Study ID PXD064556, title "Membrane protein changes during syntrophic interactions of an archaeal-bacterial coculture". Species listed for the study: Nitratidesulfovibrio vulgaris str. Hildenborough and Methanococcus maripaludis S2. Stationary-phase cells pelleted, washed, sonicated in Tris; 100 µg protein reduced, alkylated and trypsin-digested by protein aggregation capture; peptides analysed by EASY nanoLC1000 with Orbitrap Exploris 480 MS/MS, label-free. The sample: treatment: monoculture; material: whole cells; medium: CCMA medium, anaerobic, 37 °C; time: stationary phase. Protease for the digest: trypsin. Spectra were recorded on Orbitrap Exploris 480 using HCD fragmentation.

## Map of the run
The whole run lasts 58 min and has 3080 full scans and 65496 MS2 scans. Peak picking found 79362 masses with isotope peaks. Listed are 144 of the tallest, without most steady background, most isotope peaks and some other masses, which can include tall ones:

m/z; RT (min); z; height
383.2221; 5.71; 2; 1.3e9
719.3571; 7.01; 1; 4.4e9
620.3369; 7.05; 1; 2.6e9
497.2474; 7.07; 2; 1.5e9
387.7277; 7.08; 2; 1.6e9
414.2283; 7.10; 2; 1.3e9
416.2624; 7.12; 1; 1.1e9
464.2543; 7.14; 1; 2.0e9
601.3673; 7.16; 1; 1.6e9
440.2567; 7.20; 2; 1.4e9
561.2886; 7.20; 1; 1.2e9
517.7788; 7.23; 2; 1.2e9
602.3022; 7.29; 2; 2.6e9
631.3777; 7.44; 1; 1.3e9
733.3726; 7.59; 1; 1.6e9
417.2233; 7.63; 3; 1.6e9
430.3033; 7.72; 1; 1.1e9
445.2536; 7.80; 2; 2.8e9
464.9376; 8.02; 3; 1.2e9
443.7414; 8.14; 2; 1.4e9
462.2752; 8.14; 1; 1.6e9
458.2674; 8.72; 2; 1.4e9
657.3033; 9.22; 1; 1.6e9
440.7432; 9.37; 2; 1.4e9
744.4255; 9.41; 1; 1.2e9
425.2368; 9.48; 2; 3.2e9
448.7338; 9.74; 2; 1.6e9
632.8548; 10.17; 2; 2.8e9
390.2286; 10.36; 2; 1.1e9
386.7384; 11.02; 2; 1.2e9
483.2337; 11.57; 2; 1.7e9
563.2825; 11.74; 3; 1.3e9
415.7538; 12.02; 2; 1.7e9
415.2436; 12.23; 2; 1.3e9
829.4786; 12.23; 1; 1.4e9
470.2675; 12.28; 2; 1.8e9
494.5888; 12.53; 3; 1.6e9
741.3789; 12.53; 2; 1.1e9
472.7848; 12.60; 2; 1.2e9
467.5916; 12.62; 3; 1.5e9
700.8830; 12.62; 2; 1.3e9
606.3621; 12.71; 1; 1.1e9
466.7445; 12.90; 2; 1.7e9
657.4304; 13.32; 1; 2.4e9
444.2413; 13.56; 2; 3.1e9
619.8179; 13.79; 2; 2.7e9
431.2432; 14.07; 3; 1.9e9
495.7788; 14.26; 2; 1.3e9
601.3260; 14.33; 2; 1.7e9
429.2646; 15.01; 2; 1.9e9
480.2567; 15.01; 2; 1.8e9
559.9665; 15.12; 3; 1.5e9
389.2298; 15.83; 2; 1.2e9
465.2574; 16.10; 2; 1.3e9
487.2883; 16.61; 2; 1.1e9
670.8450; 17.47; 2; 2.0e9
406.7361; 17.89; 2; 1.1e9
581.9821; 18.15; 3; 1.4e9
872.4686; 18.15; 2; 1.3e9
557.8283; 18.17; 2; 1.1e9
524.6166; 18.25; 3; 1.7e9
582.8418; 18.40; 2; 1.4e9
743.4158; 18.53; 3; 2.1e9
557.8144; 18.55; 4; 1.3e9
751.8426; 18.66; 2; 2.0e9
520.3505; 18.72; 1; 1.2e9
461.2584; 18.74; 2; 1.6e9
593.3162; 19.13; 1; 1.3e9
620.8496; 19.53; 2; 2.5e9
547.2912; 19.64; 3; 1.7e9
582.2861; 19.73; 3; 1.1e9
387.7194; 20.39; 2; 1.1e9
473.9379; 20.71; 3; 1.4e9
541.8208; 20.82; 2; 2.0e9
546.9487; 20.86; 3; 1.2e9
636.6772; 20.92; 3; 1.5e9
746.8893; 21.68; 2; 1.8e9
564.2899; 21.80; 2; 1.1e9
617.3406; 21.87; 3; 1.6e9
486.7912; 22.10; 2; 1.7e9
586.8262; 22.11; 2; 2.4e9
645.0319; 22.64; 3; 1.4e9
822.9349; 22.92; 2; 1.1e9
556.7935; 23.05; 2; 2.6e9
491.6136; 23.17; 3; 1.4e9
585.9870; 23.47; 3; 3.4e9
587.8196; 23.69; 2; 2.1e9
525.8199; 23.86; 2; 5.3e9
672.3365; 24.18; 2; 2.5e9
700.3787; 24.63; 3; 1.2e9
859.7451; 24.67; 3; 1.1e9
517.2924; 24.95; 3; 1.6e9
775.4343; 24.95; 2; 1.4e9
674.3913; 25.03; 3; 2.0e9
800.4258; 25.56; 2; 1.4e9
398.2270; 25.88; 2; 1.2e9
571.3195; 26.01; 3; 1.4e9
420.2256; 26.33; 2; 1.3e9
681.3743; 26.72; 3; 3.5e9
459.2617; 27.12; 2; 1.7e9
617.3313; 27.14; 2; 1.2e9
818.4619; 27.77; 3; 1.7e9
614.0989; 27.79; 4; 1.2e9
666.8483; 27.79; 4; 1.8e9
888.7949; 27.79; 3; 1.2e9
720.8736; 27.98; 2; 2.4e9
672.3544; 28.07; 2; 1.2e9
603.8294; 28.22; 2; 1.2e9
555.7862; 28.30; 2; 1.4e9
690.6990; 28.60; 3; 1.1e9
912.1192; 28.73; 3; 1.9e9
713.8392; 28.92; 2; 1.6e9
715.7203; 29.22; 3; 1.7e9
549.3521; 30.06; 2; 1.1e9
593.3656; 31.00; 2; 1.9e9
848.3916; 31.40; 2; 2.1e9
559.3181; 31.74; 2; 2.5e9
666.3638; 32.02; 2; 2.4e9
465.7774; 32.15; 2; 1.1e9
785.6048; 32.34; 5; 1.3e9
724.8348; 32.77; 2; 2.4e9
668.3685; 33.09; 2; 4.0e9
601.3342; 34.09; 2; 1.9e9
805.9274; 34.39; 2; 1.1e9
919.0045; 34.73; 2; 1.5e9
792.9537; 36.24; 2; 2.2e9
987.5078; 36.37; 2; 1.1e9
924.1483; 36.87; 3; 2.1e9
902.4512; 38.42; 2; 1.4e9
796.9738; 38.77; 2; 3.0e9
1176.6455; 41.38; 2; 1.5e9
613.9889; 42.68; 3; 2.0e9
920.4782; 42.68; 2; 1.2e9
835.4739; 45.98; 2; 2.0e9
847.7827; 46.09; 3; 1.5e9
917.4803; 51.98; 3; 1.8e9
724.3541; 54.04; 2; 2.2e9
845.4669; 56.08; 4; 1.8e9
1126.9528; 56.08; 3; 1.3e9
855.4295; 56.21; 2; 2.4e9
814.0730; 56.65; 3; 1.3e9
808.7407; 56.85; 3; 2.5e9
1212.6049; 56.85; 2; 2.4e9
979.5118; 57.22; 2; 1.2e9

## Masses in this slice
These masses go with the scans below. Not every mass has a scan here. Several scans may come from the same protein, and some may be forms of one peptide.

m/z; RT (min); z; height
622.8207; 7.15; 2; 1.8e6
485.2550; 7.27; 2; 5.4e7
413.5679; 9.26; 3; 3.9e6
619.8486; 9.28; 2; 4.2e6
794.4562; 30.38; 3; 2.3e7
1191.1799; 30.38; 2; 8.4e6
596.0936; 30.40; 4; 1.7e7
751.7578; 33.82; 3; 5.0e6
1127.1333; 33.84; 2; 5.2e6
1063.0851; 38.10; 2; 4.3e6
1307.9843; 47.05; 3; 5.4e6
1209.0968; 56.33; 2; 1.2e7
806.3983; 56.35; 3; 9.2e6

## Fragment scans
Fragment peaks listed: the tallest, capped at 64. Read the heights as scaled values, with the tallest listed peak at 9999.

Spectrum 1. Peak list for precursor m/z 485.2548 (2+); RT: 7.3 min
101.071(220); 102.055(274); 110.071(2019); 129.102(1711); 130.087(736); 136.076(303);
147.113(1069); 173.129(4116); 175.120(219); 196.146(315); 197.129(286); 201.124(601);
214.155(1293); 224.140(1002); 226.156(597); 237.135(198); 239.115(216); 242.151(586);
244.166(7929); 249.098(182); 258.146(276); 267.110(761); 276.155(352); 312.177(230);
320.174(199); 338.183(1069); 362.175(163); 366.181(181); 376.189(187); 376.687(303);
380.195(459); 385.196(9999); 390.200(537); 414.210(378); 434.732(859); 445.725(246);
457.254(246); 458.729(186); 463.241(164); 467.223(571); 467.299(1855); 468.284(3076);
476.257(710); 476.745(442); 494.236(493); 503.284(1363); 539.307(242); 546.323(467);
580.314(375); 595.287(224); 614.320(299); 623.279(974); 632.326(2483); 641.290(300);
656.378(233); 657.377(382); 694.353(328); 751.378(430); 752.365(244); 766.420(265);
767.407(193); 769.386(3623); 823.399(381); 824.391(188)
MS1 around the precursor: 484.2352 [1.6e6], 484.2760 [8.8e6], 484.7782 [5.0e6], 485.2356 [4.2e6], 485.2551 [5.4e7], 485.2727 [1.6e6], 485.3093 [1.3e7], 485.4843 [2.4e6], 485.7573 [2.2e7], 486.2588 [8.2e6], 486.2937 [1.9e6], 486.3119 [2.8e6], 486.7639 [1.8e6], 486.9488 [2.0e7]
First choice: TVHEINEK
Conf.: very high, 99%
Labelled peaks: 147.113 y1, 276.155 y2, 390.200 y3, 503.284 y4, 632.326 y5, 769.386 y6, 385.196 y6(2+), 434.732 y7(2+), 201.124 b2, 338.183 b3, 467.223 b4, 580.314 b5, 694.353 b6, 823.399 b7, 129.102 y1-18, 130.087 y1-17, 258.146 y2-18, 614.320 y5-18, 751.378 y6-18, 752.365 y6-17, 376.189 y6-18(2+), 376.687 y6-17(2+), 320.174 b3-18, 173.129 a2, 476.745 parent-17(2+), 237.135 int VH, 239.115 int HE-28, 249.098 int HE-18, 267.110 int HE, 366.181 int VHE, 380.195 int HEI, 494.236 int HEIN, 102.055 Imm-E, 110.071 Imm-H

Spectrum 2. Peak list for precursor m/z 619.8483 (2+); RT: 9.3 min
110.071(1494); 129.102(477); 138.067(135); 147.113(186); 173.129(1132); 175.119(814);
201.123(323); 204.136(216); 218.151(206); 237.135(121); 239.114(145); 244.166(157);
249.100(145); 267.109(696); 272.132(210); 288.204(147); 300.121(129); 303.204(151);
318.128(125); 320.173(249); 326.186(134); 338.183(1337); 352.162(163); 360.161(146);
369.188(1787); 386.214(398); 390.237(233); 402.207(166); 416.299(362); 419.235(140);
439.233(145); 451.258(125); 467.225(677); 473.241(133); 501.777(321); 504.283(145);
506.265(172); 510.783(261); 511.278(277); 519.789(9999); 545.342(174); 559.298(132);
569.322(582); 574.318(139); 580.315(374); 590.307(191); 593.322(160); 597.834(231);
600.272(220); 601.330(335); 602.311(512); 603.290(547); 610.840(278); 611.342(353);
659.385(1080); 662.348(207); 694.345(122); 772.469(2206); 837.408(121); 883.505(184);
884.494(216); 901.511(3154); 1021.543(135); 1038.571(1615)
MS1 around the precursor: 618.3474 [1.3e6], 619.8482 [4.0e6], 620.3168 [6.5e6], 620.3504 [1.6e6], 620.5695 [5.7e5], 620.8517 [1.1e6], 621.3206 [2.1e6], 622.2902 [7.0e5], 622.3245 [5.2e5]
Relative to scan 1, this peptide measures about 269.19 Da heavier. The peaks in common include that scan's b2, b3, b4 and b5. Moved by the same mass: that scan's y1 to 416.299 (y3 here), y2 to 545.342 (y4 here), y3 to 659.385 (y5 here), y4 to 772.469 (y6 here), y5 to 901.511 (y7 here).
First choice: TVHEINEKIR
Conf.: very high, 99%
Labelled peaks: 175.119 y1, 288.204 y2, 416.299 y3, 545.342 y4, 659.385 y5, 772.469 y6, 901.511 y7, 451.258 y7(2+), 1038.571 y8, 519.789 y8(2+), 569.322 y9(2+), 201.123 b2, 338.183 b3, 467.225 b4, 580.315 b5, 883.505 y7-18, 1021.543 y8-17, 510.783 y8-18(2+), 511.278 y8-17(2+), 320.173 b3-18, 173.129 a2, 439.233 a4, 610.840 parent-18(2+), 237.135 int VH, 239.114 int HE-28, 249.100 int HE-18, 267.109 int HE, 110.071 Imm-H, 611.342 parent-18(2+)+i

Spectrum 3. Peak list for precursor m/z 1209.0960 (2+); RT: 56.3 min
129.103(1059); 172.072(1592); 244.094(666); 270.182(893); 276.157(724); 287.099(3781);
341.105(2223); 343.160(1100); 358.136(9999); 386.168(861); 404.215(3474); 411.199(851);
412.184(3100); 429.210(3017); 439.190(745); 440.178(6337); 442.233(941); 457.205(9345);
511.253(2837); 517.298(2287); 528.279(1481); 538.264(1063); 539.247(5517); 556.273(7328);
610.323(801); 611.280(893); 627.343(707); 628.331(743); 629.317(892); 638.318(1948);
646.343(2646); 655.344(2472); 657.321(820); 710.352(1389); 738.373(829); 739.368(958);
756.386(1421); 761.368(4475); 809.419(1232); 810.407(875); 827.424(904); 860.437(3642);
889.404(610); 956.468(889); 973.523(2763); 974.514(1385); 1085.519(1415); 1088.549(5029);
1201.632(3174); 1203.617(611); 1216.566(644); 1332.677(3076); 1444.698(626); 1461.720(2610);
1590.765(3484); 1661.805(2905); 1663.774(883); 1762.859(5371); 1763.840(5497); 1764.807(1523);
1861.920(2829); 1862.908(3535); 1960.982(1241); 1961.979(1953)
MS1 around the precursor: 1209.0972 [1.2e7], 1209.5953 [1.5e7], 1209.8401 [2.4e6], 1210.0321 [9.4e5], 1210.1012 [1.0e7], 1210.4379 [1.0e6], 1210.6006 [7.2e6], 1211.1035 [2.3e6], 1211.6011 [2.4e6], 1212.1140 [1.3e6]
First choice: NGDAVVVTAEEMIDIVDELGAEK
Conf.: very high, 99%
Labelled peaks: 276.157 y2, 404.215 y4, 517.298 y5, 646.343 y6, 761.368 y7, 860.437 y8, 973.523 y9, 1088.549 y10, 1201.632 y11, 1332.677 y12, 1461.720 y13, 1590.765 y14, 1661.805 y15, 1762.859 y16, 1861.920 y17, 1960.982 y18, 172.072 b2, 287.099 b3, 358.136 b4, 457.205 b5, 556.273 b6, 655.344 b7, 756.386 b8, 827.424 b9, 956.468 b10, 1085.519 b11, 1216.566 b12, 129.103 y1-18, 628.331 y6-18, 629.317 y6-17, 1444.698 y13-17, 439.190 b5-18, 440.178 b5-17, 538.264 b6-18, 539.247 b6-17, 638.318 b7-17, 738.373 b8-18, 739.368 b8-17, 809.419 b9-18, 810.407 b9-17, 429.210 a5, 528.279 a6, 244.094 int GDA, 270.182 int AVV, 343.160 int GDAV, 1862.908 y17+i, 1961.979 y18+i

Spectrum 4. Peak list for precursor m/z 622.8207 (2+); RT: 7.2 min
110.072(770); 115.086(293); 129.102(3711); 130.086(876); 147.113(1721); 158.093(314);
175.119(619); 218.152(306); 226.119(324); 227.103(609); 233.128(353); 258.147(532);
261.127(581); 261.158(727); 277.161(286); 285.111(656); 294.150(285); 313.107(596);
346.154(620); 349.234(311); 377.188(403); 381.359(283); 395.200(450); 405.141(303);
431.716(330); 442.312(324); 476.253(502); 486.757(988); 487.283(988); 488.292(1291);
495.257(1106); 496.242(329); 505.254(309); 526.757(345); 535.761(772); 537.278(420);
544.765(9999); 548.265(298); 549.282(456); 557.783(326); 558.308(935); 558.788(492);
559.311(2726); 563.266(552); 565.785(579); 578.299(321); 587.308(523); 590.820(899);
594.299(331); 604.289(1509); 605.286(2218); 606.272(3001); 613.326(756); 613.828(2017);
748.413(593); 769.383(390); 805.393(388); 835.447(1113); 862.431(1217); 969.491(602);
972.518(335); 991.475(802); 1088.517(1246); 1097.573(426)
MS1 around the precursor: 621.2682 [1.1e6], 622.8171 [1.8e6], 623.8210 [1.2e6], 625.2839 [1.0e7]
Against scan 1, the neutral mass is about 275.13 Da heavier. Shared peaks include scan 1's y1 and y6. Shifted by that mass: that scan's b2 to 476.253 (b4 here), b6 to 969.491 (b8 here).
First choice: M[+15.9949]KTVHEINEK
Conf.: high, 90%
Labelled peaks: 147.113 y1, 769.383 y6, 377.188 b3, 476.253 b4, 969.491 b8, 129.102 y1-18, 130.086 y1-17, 258.147 y2-18, 590.820 parent-64(2+), 110.072 Imm-H

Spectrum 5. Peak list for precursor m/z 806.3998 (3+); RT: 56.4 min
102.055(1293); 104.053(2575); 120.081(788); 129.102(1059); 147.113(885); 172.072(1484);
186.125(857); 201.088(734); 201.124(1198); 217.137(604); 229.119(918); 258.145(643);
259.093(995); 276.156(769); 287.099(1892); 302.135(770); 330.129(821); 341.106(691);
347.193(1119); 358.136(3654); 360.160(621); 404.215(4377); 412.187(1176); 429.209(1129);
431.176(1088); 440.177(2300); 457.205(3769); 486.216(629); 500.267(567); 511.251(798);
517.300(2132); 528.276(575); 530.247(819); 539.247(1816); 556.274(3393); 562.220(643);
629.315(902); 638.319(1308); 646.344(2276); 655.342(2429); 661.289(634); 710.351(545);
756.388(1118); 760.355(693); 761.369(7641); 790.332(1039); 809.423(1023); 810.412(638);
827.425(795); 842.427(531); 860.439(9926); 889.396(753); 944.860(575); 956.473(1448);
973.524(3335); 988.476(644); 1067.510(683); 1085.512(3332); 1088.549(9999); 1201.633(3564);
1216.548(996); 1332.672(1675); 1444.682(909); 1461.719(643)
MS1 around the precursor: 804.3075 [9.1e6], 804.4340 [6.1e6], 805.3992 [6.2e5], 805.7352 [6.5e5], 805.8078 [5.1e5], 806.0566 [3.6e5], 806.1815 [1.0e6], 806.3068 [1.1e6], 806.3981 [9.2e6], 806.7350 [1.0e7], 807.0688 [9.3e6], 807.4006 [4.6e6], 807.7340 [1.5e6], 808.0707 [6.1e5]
The same neutral mass as scan 3, at another charge and at about the same time. Shared peaks include that scan's y6, y7, y8, y9, y10, y11, y12 and y13.
First choice: NGDAVVVTAEEMIDIVDELGAEK
Conf.: very high, 99%
Labelled peaks: 147.113 y1, 276.156 y2, 347.193 y3, 404.215 y4, 517.300 y5, 646.344 y6, 761.369 y7, 860.439 y8, 973.524 y9, 1088.549 y10, 1201.633 y11, 1332.672 y12, 1461.719 y13, 172.072 b2, 287.099 b3, 358.136 b4, 457.205 b5, 556.274 b6, 655.342 b7, 756.388 b8, 827.425 b9, 956.473 b10, 1085.512 b11, 1216.548 b12, 129.102 y1-18, 258.145 y2-18, 629.315 y6-17, 842.427 y8-18, 341.106 b4-17, 440.177 b5-17, 539.247 b6-17, 638.319 b7-17, 809.423 b9-18, 1067.510 b11-18, 429.209 a5, 528.276 a6, 201.088 int AE, 201.124 int VT, 229.119 int ID, 259.093 int EE, 302.135 int TAE, 330.129 int AEE, 360.160 int MID, 431.176 int TAEE, 102.055 Imm-E, 104.053 Imm-M

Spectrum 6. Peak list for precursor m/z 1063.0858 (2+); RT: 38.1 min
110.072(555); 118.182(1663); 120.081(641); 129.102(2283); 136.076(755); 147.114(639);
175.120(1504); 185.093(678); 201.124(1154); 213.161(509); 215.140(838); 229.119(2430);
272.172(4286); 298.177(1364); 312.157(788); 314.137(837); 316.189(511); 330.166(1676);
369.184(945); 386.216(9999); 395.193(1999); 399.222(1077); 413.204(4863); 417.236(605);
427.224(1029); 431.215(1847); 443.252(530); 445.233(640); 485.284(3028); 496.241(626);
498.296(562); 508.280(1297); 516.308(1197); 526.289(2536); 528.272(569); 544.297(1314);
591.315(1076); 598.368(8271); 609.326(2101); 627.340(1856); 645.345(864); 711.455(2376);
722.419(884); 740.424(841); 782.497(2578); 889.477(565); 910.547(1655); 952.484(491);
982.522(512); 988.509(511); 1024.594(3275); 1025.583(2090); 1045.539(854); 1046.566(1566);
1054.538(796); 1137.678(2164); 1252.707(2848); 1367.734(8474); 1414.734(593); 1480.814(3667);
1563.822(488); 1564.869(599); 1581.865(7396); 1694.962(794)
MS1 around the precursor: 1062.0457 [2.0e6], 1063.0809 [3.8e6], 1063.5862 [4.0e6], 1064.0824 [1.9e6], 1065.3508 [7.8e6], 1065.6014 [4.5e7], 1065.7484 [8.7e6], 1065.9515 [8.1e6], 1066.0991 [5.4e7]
First choice: VETTITIDDLNQAILVNPR
Conf.: very high, 99%
Labelled peaks: 175.120 y1, 272.172 y2, 386.216 y3, 485.284 y4, 598.368 y5, 711.455 y6, 782.497 y7, 910.547 y8, 1024.594 y9, 1137.678 y10, 1252.707 y11, 1367.734 y12, 1480.814 y13, 1581.865 y14, 1694.962 y15, 229.119 b2, 330.166 b3, 431.215 b4, 544.297 b5, 645.345 b6, 312.157 b3-18, 413.204 b4-18, 526.289 b5-18, 627.340 b6-18, 740.424 b7-18, 201.124 a2, 516.308 a5, 213.161 int LV, 215.140 int TI, 298.177 int TTI-18, 316.189 int TTI, 417.236 int TTIT, 443.252 int ITID, 445.233 int ETTI

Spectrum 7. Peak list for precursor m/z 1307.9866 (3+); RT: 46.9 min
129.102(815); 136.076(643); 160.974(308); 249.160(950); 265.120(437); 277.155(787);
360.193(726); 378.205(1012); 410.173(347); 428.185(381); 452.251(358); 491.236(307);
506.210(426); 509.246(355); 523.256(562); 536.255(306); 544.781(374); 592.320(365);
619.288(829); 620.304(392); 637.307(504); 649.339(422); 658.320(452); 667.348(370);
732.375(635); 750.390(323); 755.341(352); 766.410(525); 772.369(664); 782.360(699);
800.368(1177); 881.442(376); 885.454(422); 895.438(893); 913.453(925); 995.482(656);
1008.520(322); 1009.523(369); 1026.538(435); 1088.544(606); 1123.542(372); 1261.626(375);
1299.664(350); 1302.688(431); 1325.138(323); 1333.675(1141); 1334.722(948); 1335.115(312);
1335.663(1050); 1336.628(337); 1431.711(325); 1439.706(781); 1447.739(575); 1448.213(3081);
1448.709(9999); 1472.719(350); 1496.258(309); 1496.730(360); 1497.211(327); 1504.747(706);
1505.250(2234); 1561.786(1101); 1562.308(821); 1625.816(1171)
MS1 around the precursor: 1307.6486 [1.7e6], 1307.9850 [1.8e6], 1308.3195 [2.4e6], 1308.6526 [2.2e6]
First choice: IYTYMGALLPEFGNLN[+0.9840]YSGAGQLNPLQNDFNKETK
Conf.: very low, 30%
Also possible: IYTYMGALLPEFGN[+0.9840]LNYSGAGQLNPLQNDFNKETK, very low, 25%; IYTYMGALLPEFGNLNYSGAGQ[+0.9840]LNPLQNDFNKETK, very low, 15%; IYTYMGALLPEFGNLNYSGAGQLNPLQNDFNKETK isolated at M+1, very low, 5%; none of these, very low, 25%
Labelled peaks for the leading candidate: 766.410 y6, 881.442 y7, 995.482 y8, 1123.542 y9, 1333.675 y11, 667.348 y11(2+), 1447.739 y12, 1335.663 y24(2+), 1448.709 y26(2+), 1505.250 y27(2+), 1561.786 y28(2+), 1625.816 y30(2+), 277.155 b2, 378.205 b3, 800.368 b7, 913.453 b8, 1026.538 b9, 129.102 y1-18, 1439.706 y26-18(2+), 1496.258 y27-18(2+), 1496.730 y27-17(2+), 360.193 b3-18, 523.256 b4-18, 782.360 b7-18, 895.438 b8-18, 1008.520 b9-18, 249.160 a2, 772.369 a7, 885.454 a8, 265.120 int YT, 410.173 int YTY-18, 428.185 int YTY, 658.320 int PEFGNL, 136.076 Imm-Y, 1009.523 b9-18+i

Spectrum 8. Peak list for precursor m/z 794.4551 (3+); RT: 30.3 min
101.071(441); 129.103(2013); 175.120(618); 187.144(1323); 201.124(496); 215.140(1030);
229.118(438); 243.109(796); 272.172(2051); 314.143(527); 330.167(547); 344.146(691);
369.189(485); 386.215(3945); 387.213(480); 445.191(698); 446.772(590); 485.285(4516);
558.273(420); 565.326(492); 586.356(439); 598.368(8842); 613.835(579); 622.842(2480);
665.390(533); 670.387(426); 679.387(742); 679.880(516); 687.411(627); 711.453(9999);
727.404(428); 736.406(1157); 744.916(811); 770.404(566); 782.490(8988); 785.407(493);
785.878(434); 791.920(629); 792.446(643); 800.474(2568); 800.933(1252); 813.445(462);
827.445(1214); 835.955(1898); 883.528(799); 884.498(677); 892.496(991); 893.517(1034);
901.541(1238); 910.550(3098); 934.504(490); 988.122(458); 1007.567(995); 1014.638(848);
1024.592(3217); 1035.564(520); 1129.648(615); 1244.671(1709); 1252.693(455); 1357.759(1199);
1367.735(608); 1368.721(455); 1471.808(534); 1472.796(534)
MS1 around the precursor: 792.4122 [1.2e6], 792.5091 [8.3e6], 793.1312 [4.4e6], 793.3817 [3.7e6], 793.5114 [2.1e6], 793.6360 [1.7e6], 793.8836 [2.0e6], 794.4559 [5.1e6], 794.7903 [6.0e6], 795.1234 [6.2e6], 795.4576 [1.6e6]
Relative to scan 6, this peptide measures about 256.19 Da heavier. The peaks in common include that scan's y4, y5, y6, y7, y8, y9, y11 and y12. Shifted by that mass: that scan's b3 to 586.356 (b5 here), b4 to 687.411 (b6 here), b6 to 901.541 (b8 here).
First choice: KKVETTITIDDLNQAILVNPR
Conf.: very high, 99%
Labelled peaks: 175.120 y1, 272.172 y2, 386.215 y3, 485.285 y4, 598.368 y5, 711.453 y6, 782.490 y7, 910.550 y8, 1024.592 y9, 1252.693 y11, 1367.735 y12, 129.103 b2(2+), 586.356 b5, 687.411 b6, 901.541 b8, 1129.648 b10, 565.326 b10(2+), 1244.671 b11, 622.842 b11(2+), 1357.759 b12, 679.387 b12(2+), 1471.808 b13, 736.406 b13(2+), 835.955 b15(2+), 892.496 b16(2+), 369.189 y3-17, 893.517 y8-17, 1007.567 y9-17, 883.528 b8-18, 613.835 b11-18(2+), 727.404 b13-18(2+), 791.920 b14-17(2+), 827.445 b15-17(2+), 187.144 int TI-28, 201.124 int VE-28, 215.140 int TI, 229.118 int VE, 243.109 int NQ, 330.167 int VET, 344.146 int IDD, 445.191 int TIDD, 101.071 Imm-Q

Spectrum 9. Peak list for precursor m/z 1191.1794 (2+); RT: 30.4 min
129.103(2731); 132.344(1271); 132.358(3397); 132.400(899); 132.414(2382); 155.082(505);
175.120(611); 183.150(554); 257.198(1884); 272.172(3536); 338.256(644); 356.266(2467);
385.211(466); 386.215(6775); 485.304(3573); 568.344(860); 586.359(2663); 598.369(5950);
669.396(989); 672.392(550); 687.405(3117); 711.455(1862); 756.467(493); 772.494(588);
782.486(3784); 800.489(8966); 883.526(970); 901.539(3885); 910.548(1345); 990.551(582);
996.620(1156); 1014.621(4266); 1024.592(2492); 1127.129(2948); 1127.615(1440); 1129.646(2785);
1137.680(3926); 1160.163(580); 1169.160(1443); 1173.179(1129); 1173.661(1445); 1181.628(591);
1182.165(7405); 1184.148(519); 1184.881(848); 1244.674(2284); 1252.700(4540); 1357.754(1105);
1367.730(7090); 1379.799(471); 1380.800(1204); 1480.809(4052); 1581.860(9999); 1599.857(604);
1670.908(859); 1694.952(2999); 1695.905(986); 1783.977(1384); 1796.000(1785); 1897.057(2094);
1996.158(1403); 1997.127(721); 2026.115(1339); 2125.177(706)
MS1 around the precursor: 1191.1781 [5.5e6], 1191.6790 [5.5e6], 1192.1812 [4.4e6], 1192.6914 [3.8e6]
Same neutral mass as scan 8, in a different charge state and at about the same time. The peaks in common include scan 8's y3, y5, y6, y7, y8, y9, y11 and y12.
First choice: KKVETTITIDDLNQAILVNPR
Conf.: very high, 99%
Labelled peaks: 175.120 y1, 272.172 y2, 386.215 y3, 598.369 y5, 711.455 y6, 782.486 y7, 910.548 y8, 1024.592 y9, 1137.680 y10, 1252.700 y11, 1367.730 y12, 1480.809 y13, 1581.860 y14, 1694.952 y15, 1796.000 y16, 2026.115 y18, 2125.177 y19, 1127.129 y20(2+), 257.198 b2, 356.266 b3, 485.304 b4, 586.359 b5, 687.405 b6, 800.489 b7, 901.539 b8, 1014.621 b9, 1129.646 b10, 1244.674 b11, 1357.754 b12, 1599.857 b14, 1670.908 b15, 1783.977 b16, 1897.057 b17, 1996.158 b18, 338.256 b3-18, 568.344 b5-18, 669.396 b6-18, 883.526 b8-18, 996.620 b9-18, 772.494 a7, 1182.165 parent-18(2+)

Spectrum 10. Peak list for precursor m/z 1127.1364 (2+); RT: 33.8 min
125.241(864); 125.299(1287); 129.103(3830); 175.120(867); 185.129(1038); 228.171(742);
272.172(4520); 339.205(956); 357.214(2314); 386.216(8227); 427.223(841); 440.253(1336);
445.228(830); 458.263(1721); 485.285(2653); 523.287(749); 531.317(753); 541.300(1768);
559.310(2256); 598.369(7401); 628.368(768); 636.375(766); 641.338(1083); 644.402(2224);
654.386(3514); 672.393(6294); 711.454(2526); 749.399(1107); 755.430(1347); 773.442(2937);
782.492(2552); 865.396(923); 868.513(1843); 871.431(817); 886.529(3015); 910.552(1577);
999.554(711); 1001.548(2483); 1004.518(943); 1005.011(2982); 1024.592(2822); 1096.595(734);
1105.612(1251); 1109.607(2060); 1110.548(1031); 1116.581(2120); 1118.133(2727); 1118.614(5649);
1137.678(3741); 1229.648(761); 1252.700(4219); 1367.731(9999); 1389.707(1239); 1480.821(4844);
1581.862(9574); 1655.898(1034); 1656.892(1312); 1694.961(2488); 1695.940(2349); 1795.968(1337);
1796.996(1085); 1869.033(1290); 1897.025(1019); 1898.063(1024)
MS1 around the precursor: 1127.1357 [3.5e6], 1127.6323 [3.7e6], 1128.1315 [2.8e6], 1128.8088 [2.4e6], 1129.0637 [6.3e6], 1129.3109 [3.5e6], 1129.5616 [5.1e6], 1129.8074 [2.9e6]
Compared with scan 8, the neutral mass is about 128.09 Da lighter. The peaks in common include that scan's y4, y5, y6, y7, y8, y9, y11 and y12. Shifted by that mass: scan 8's b5 to 458.263 (b4 here), b8 to 773.442 (b7 here), b10 to 1001.548 (b9 here), b11 to 1116.581 (b10 here).
First choice: KVETTITIDDLNQAILVNPR
Conf.: very high, 99%
Labelled peaks: 175.120 y1, 272.172 y2, 386.216 y3, 485.285 y4, 598.369 y5, 711.454 y6, 782.492 y7, 910.552 y8, 1024.592 y9, 1137.678 y10, 1252.700 y11, 1367.731 y12, 1480.821 y13, 1581.862 y14, 1694.961 y15, 1897.025 y17, 228.171 b2, 357.214 b3, 458.263 b4, 559.310 b5, 672.393 b6, 773.442 b7, 886.529 b8, 1001.548 b9, 1116.581 b10, 1655.898 b15, 339.205 b3-18, 440.253 b4-18, 541.300 b5-18, 654.386 b6-18, 755.430 b7-18, 868.513 b8-18, 531.317 a5, 644.402 a6, 1118.133 parent-18(2+), 1118.614 parent-17(2+), 185.129 int AI, 445.228 int ETTI, 1656.892 b15+i

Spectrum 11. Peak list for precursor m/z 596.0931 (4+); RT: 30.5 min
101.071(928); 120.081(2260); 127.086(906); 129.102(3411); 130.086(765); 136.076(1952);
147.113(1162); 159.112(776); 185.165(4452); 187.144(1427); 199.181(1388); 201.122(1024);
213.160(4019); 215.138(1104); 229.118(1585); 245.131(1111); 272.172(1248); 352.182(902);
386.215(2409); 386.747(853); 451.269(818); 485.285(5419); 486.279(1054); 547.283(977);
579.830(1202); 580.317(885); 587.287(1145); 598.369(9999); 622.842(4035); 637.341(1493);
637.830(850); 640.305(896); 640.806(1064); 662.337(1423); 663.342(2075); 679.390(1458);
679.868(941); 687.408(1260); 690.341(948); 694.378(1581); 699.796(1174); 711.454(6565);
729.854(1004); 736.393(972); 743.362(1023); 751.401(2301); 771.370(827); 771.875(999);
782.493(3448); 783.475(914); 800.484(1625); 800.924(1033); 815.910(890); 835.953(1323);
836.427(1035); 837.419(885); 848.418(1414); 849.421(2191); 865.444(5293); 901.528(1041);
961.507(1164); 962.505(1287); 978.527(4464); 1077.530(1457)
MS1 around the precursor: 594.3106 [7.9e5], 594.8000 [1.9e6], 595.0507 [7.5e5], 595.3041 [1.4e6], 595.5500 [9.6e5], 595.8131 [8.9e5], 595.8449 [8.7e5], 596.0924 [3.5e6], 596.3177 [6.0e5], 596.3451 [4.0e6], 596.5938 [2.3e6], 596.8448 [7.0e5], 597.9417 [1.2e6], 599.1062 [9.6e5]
Same neutral mass as scan 8, in a different charge state and at about the same time. The peaks in common include that scan's b12(2+), b15(2+), y2, y3, y4, y5, y6 and y7.
First choice: KKVETTITIDDLNQAILVNPR
Conf.: very high, 99%
Labelled peaks: 272.172 y2, 386.215 y3, 485.285 y4, 598.369 y5, 711.454 y6, 782.493 y7, 129.102 b2(2+), 687.408 b6, 800.484 b7, 901.528 b8, 451.269 b8(2+), 622.842 b11(2+), 679.390 b12(2+), 835.953 b15(2+), 101.071 Imm-Q

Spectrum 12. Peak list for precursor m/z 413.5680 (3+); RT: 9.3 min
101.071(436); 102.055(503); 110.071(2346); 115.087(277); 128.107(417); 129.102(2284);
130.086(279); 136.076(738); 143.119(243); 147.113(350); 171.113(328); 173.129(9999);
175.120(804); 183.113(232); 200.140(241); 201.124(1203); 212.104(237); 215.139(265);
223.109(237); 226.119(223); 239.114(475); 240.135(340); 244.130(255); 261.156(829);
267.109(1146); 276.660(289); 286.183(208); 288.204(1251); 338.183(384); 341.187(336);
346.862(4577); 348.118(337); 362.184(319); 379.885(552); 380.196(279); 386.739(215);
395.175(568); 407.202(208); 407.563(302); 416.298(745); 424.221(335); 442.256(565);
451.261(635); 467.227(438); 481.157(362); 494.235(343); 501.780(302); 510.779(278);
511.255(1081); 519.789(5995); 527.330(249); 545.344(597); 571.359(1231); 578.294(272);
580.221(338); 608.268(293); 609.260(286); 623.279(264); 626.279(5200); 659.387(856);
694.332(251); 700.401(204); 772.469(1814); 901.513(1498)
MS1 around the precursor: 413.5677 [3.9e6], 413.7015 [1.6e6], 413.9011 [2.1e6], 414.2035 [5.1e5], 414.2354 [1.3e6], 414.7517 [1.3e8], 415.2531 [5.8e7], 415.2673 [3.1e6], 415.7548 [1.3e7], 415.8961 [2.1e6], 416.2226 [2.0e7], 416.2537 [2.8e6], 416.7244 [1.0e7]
Same neutral mass as scan 2, in a different charge state and at about the same time. Shared peaks include scan 2's y2, y3, y4, y5, y6, y7, y7(2+) and y8(2+).
First choice: TVHEINEKIR
Conf.: very high, 99%
Labelled peaks: 175.120 y1, 288.204 y2, 416.298 y3, 545.344 y4, 659.387 y5, 772.469 y6, 386.739 y6(2+), 901.513 y7, 451.261 y7(2+), 519.789 y8(2+), 346.862 y8(3+), 379.885 y9(3+), 201.124 b2, 338.183 b3, 467.227 b4, 200.140 y3-17(2+), 527.330 y4-18, 442.256 y7-18(2+), 510.779 y8-18(2+), 183.113 b2-18, 173.129 a2, 407.563 parent-18(3+), 239.114 int HE-28, 267.109 int HE, 362.184 int HEI-18, 380.196 int HEI, 494.235 int HEIN, 102.055 Imm-E, 110.071 Imm-H

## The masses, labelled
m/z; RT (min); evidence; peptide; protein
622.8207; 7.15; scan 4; M[+15.9949]KTVHEINEK; CBS domain-containing protein (Q6LXJ1)
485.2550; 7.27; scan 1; TVHEINEK; CBS domain-containing protein (Q6LXJ1)
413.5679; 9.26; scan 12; TVHEINEKIR; CBS domain-containing protein (Q6LXJ1)
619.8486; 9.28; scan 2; TVHEINEKIR; CBS domain-containing protein (Q6LXJ1)
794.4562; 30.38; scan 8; KKVETTITIDDLNQAILVNPR; CBS domain-containing protein (Q6LXJ1)
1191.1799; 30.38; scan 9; KKVETTITIDDLNQAILVNPR; CBS domain-containing protein (Q6LXJ1)
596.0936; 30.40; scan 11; KKVETTITIDDLNQAILVNPR; CBS domain-containing protein (Q6LXJ1)
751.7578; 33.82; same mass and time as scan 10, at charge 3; KVETTITIDDLNQAILVNPR; CBS domain-containing protein (Q6LXJ1)
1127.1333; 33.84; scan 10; KVETTITIDDLNQAILVNPR; CBS domain-containing protein (Q6LXJ1)
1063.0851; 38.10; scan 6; VETTITIDDLNQAILVNPR; CBS domain-containing protein (Q6LXJ1)
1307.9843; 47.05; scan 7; IYTYMGALLPEFGNLN[+0.9840]YSGAGQLNPLQNDFNKETK (only a guess); CBS domain-containing protein (Q6LXJ1), if the peptide is right
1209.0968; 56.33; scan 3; NGDAVVVTAEEMIDIVDELGAEK; CBS domain-containing protein (Q6LXJ1)
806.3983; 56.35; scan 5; NGDAVVVTAEEMIDIVDELGAEK; CBS domain-containing protein (Q6LXJ1)

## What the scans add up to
- Scans 1, 2, 3, 4, 5, 6, 8, 9, 10, 11 and 12: 7 peptides of CBS domain-containing protein (MMP1359, Q6LXJ1). These scans cover residues 1-35 and 135-155 of its 513 residues. Scan 7 may belong here too.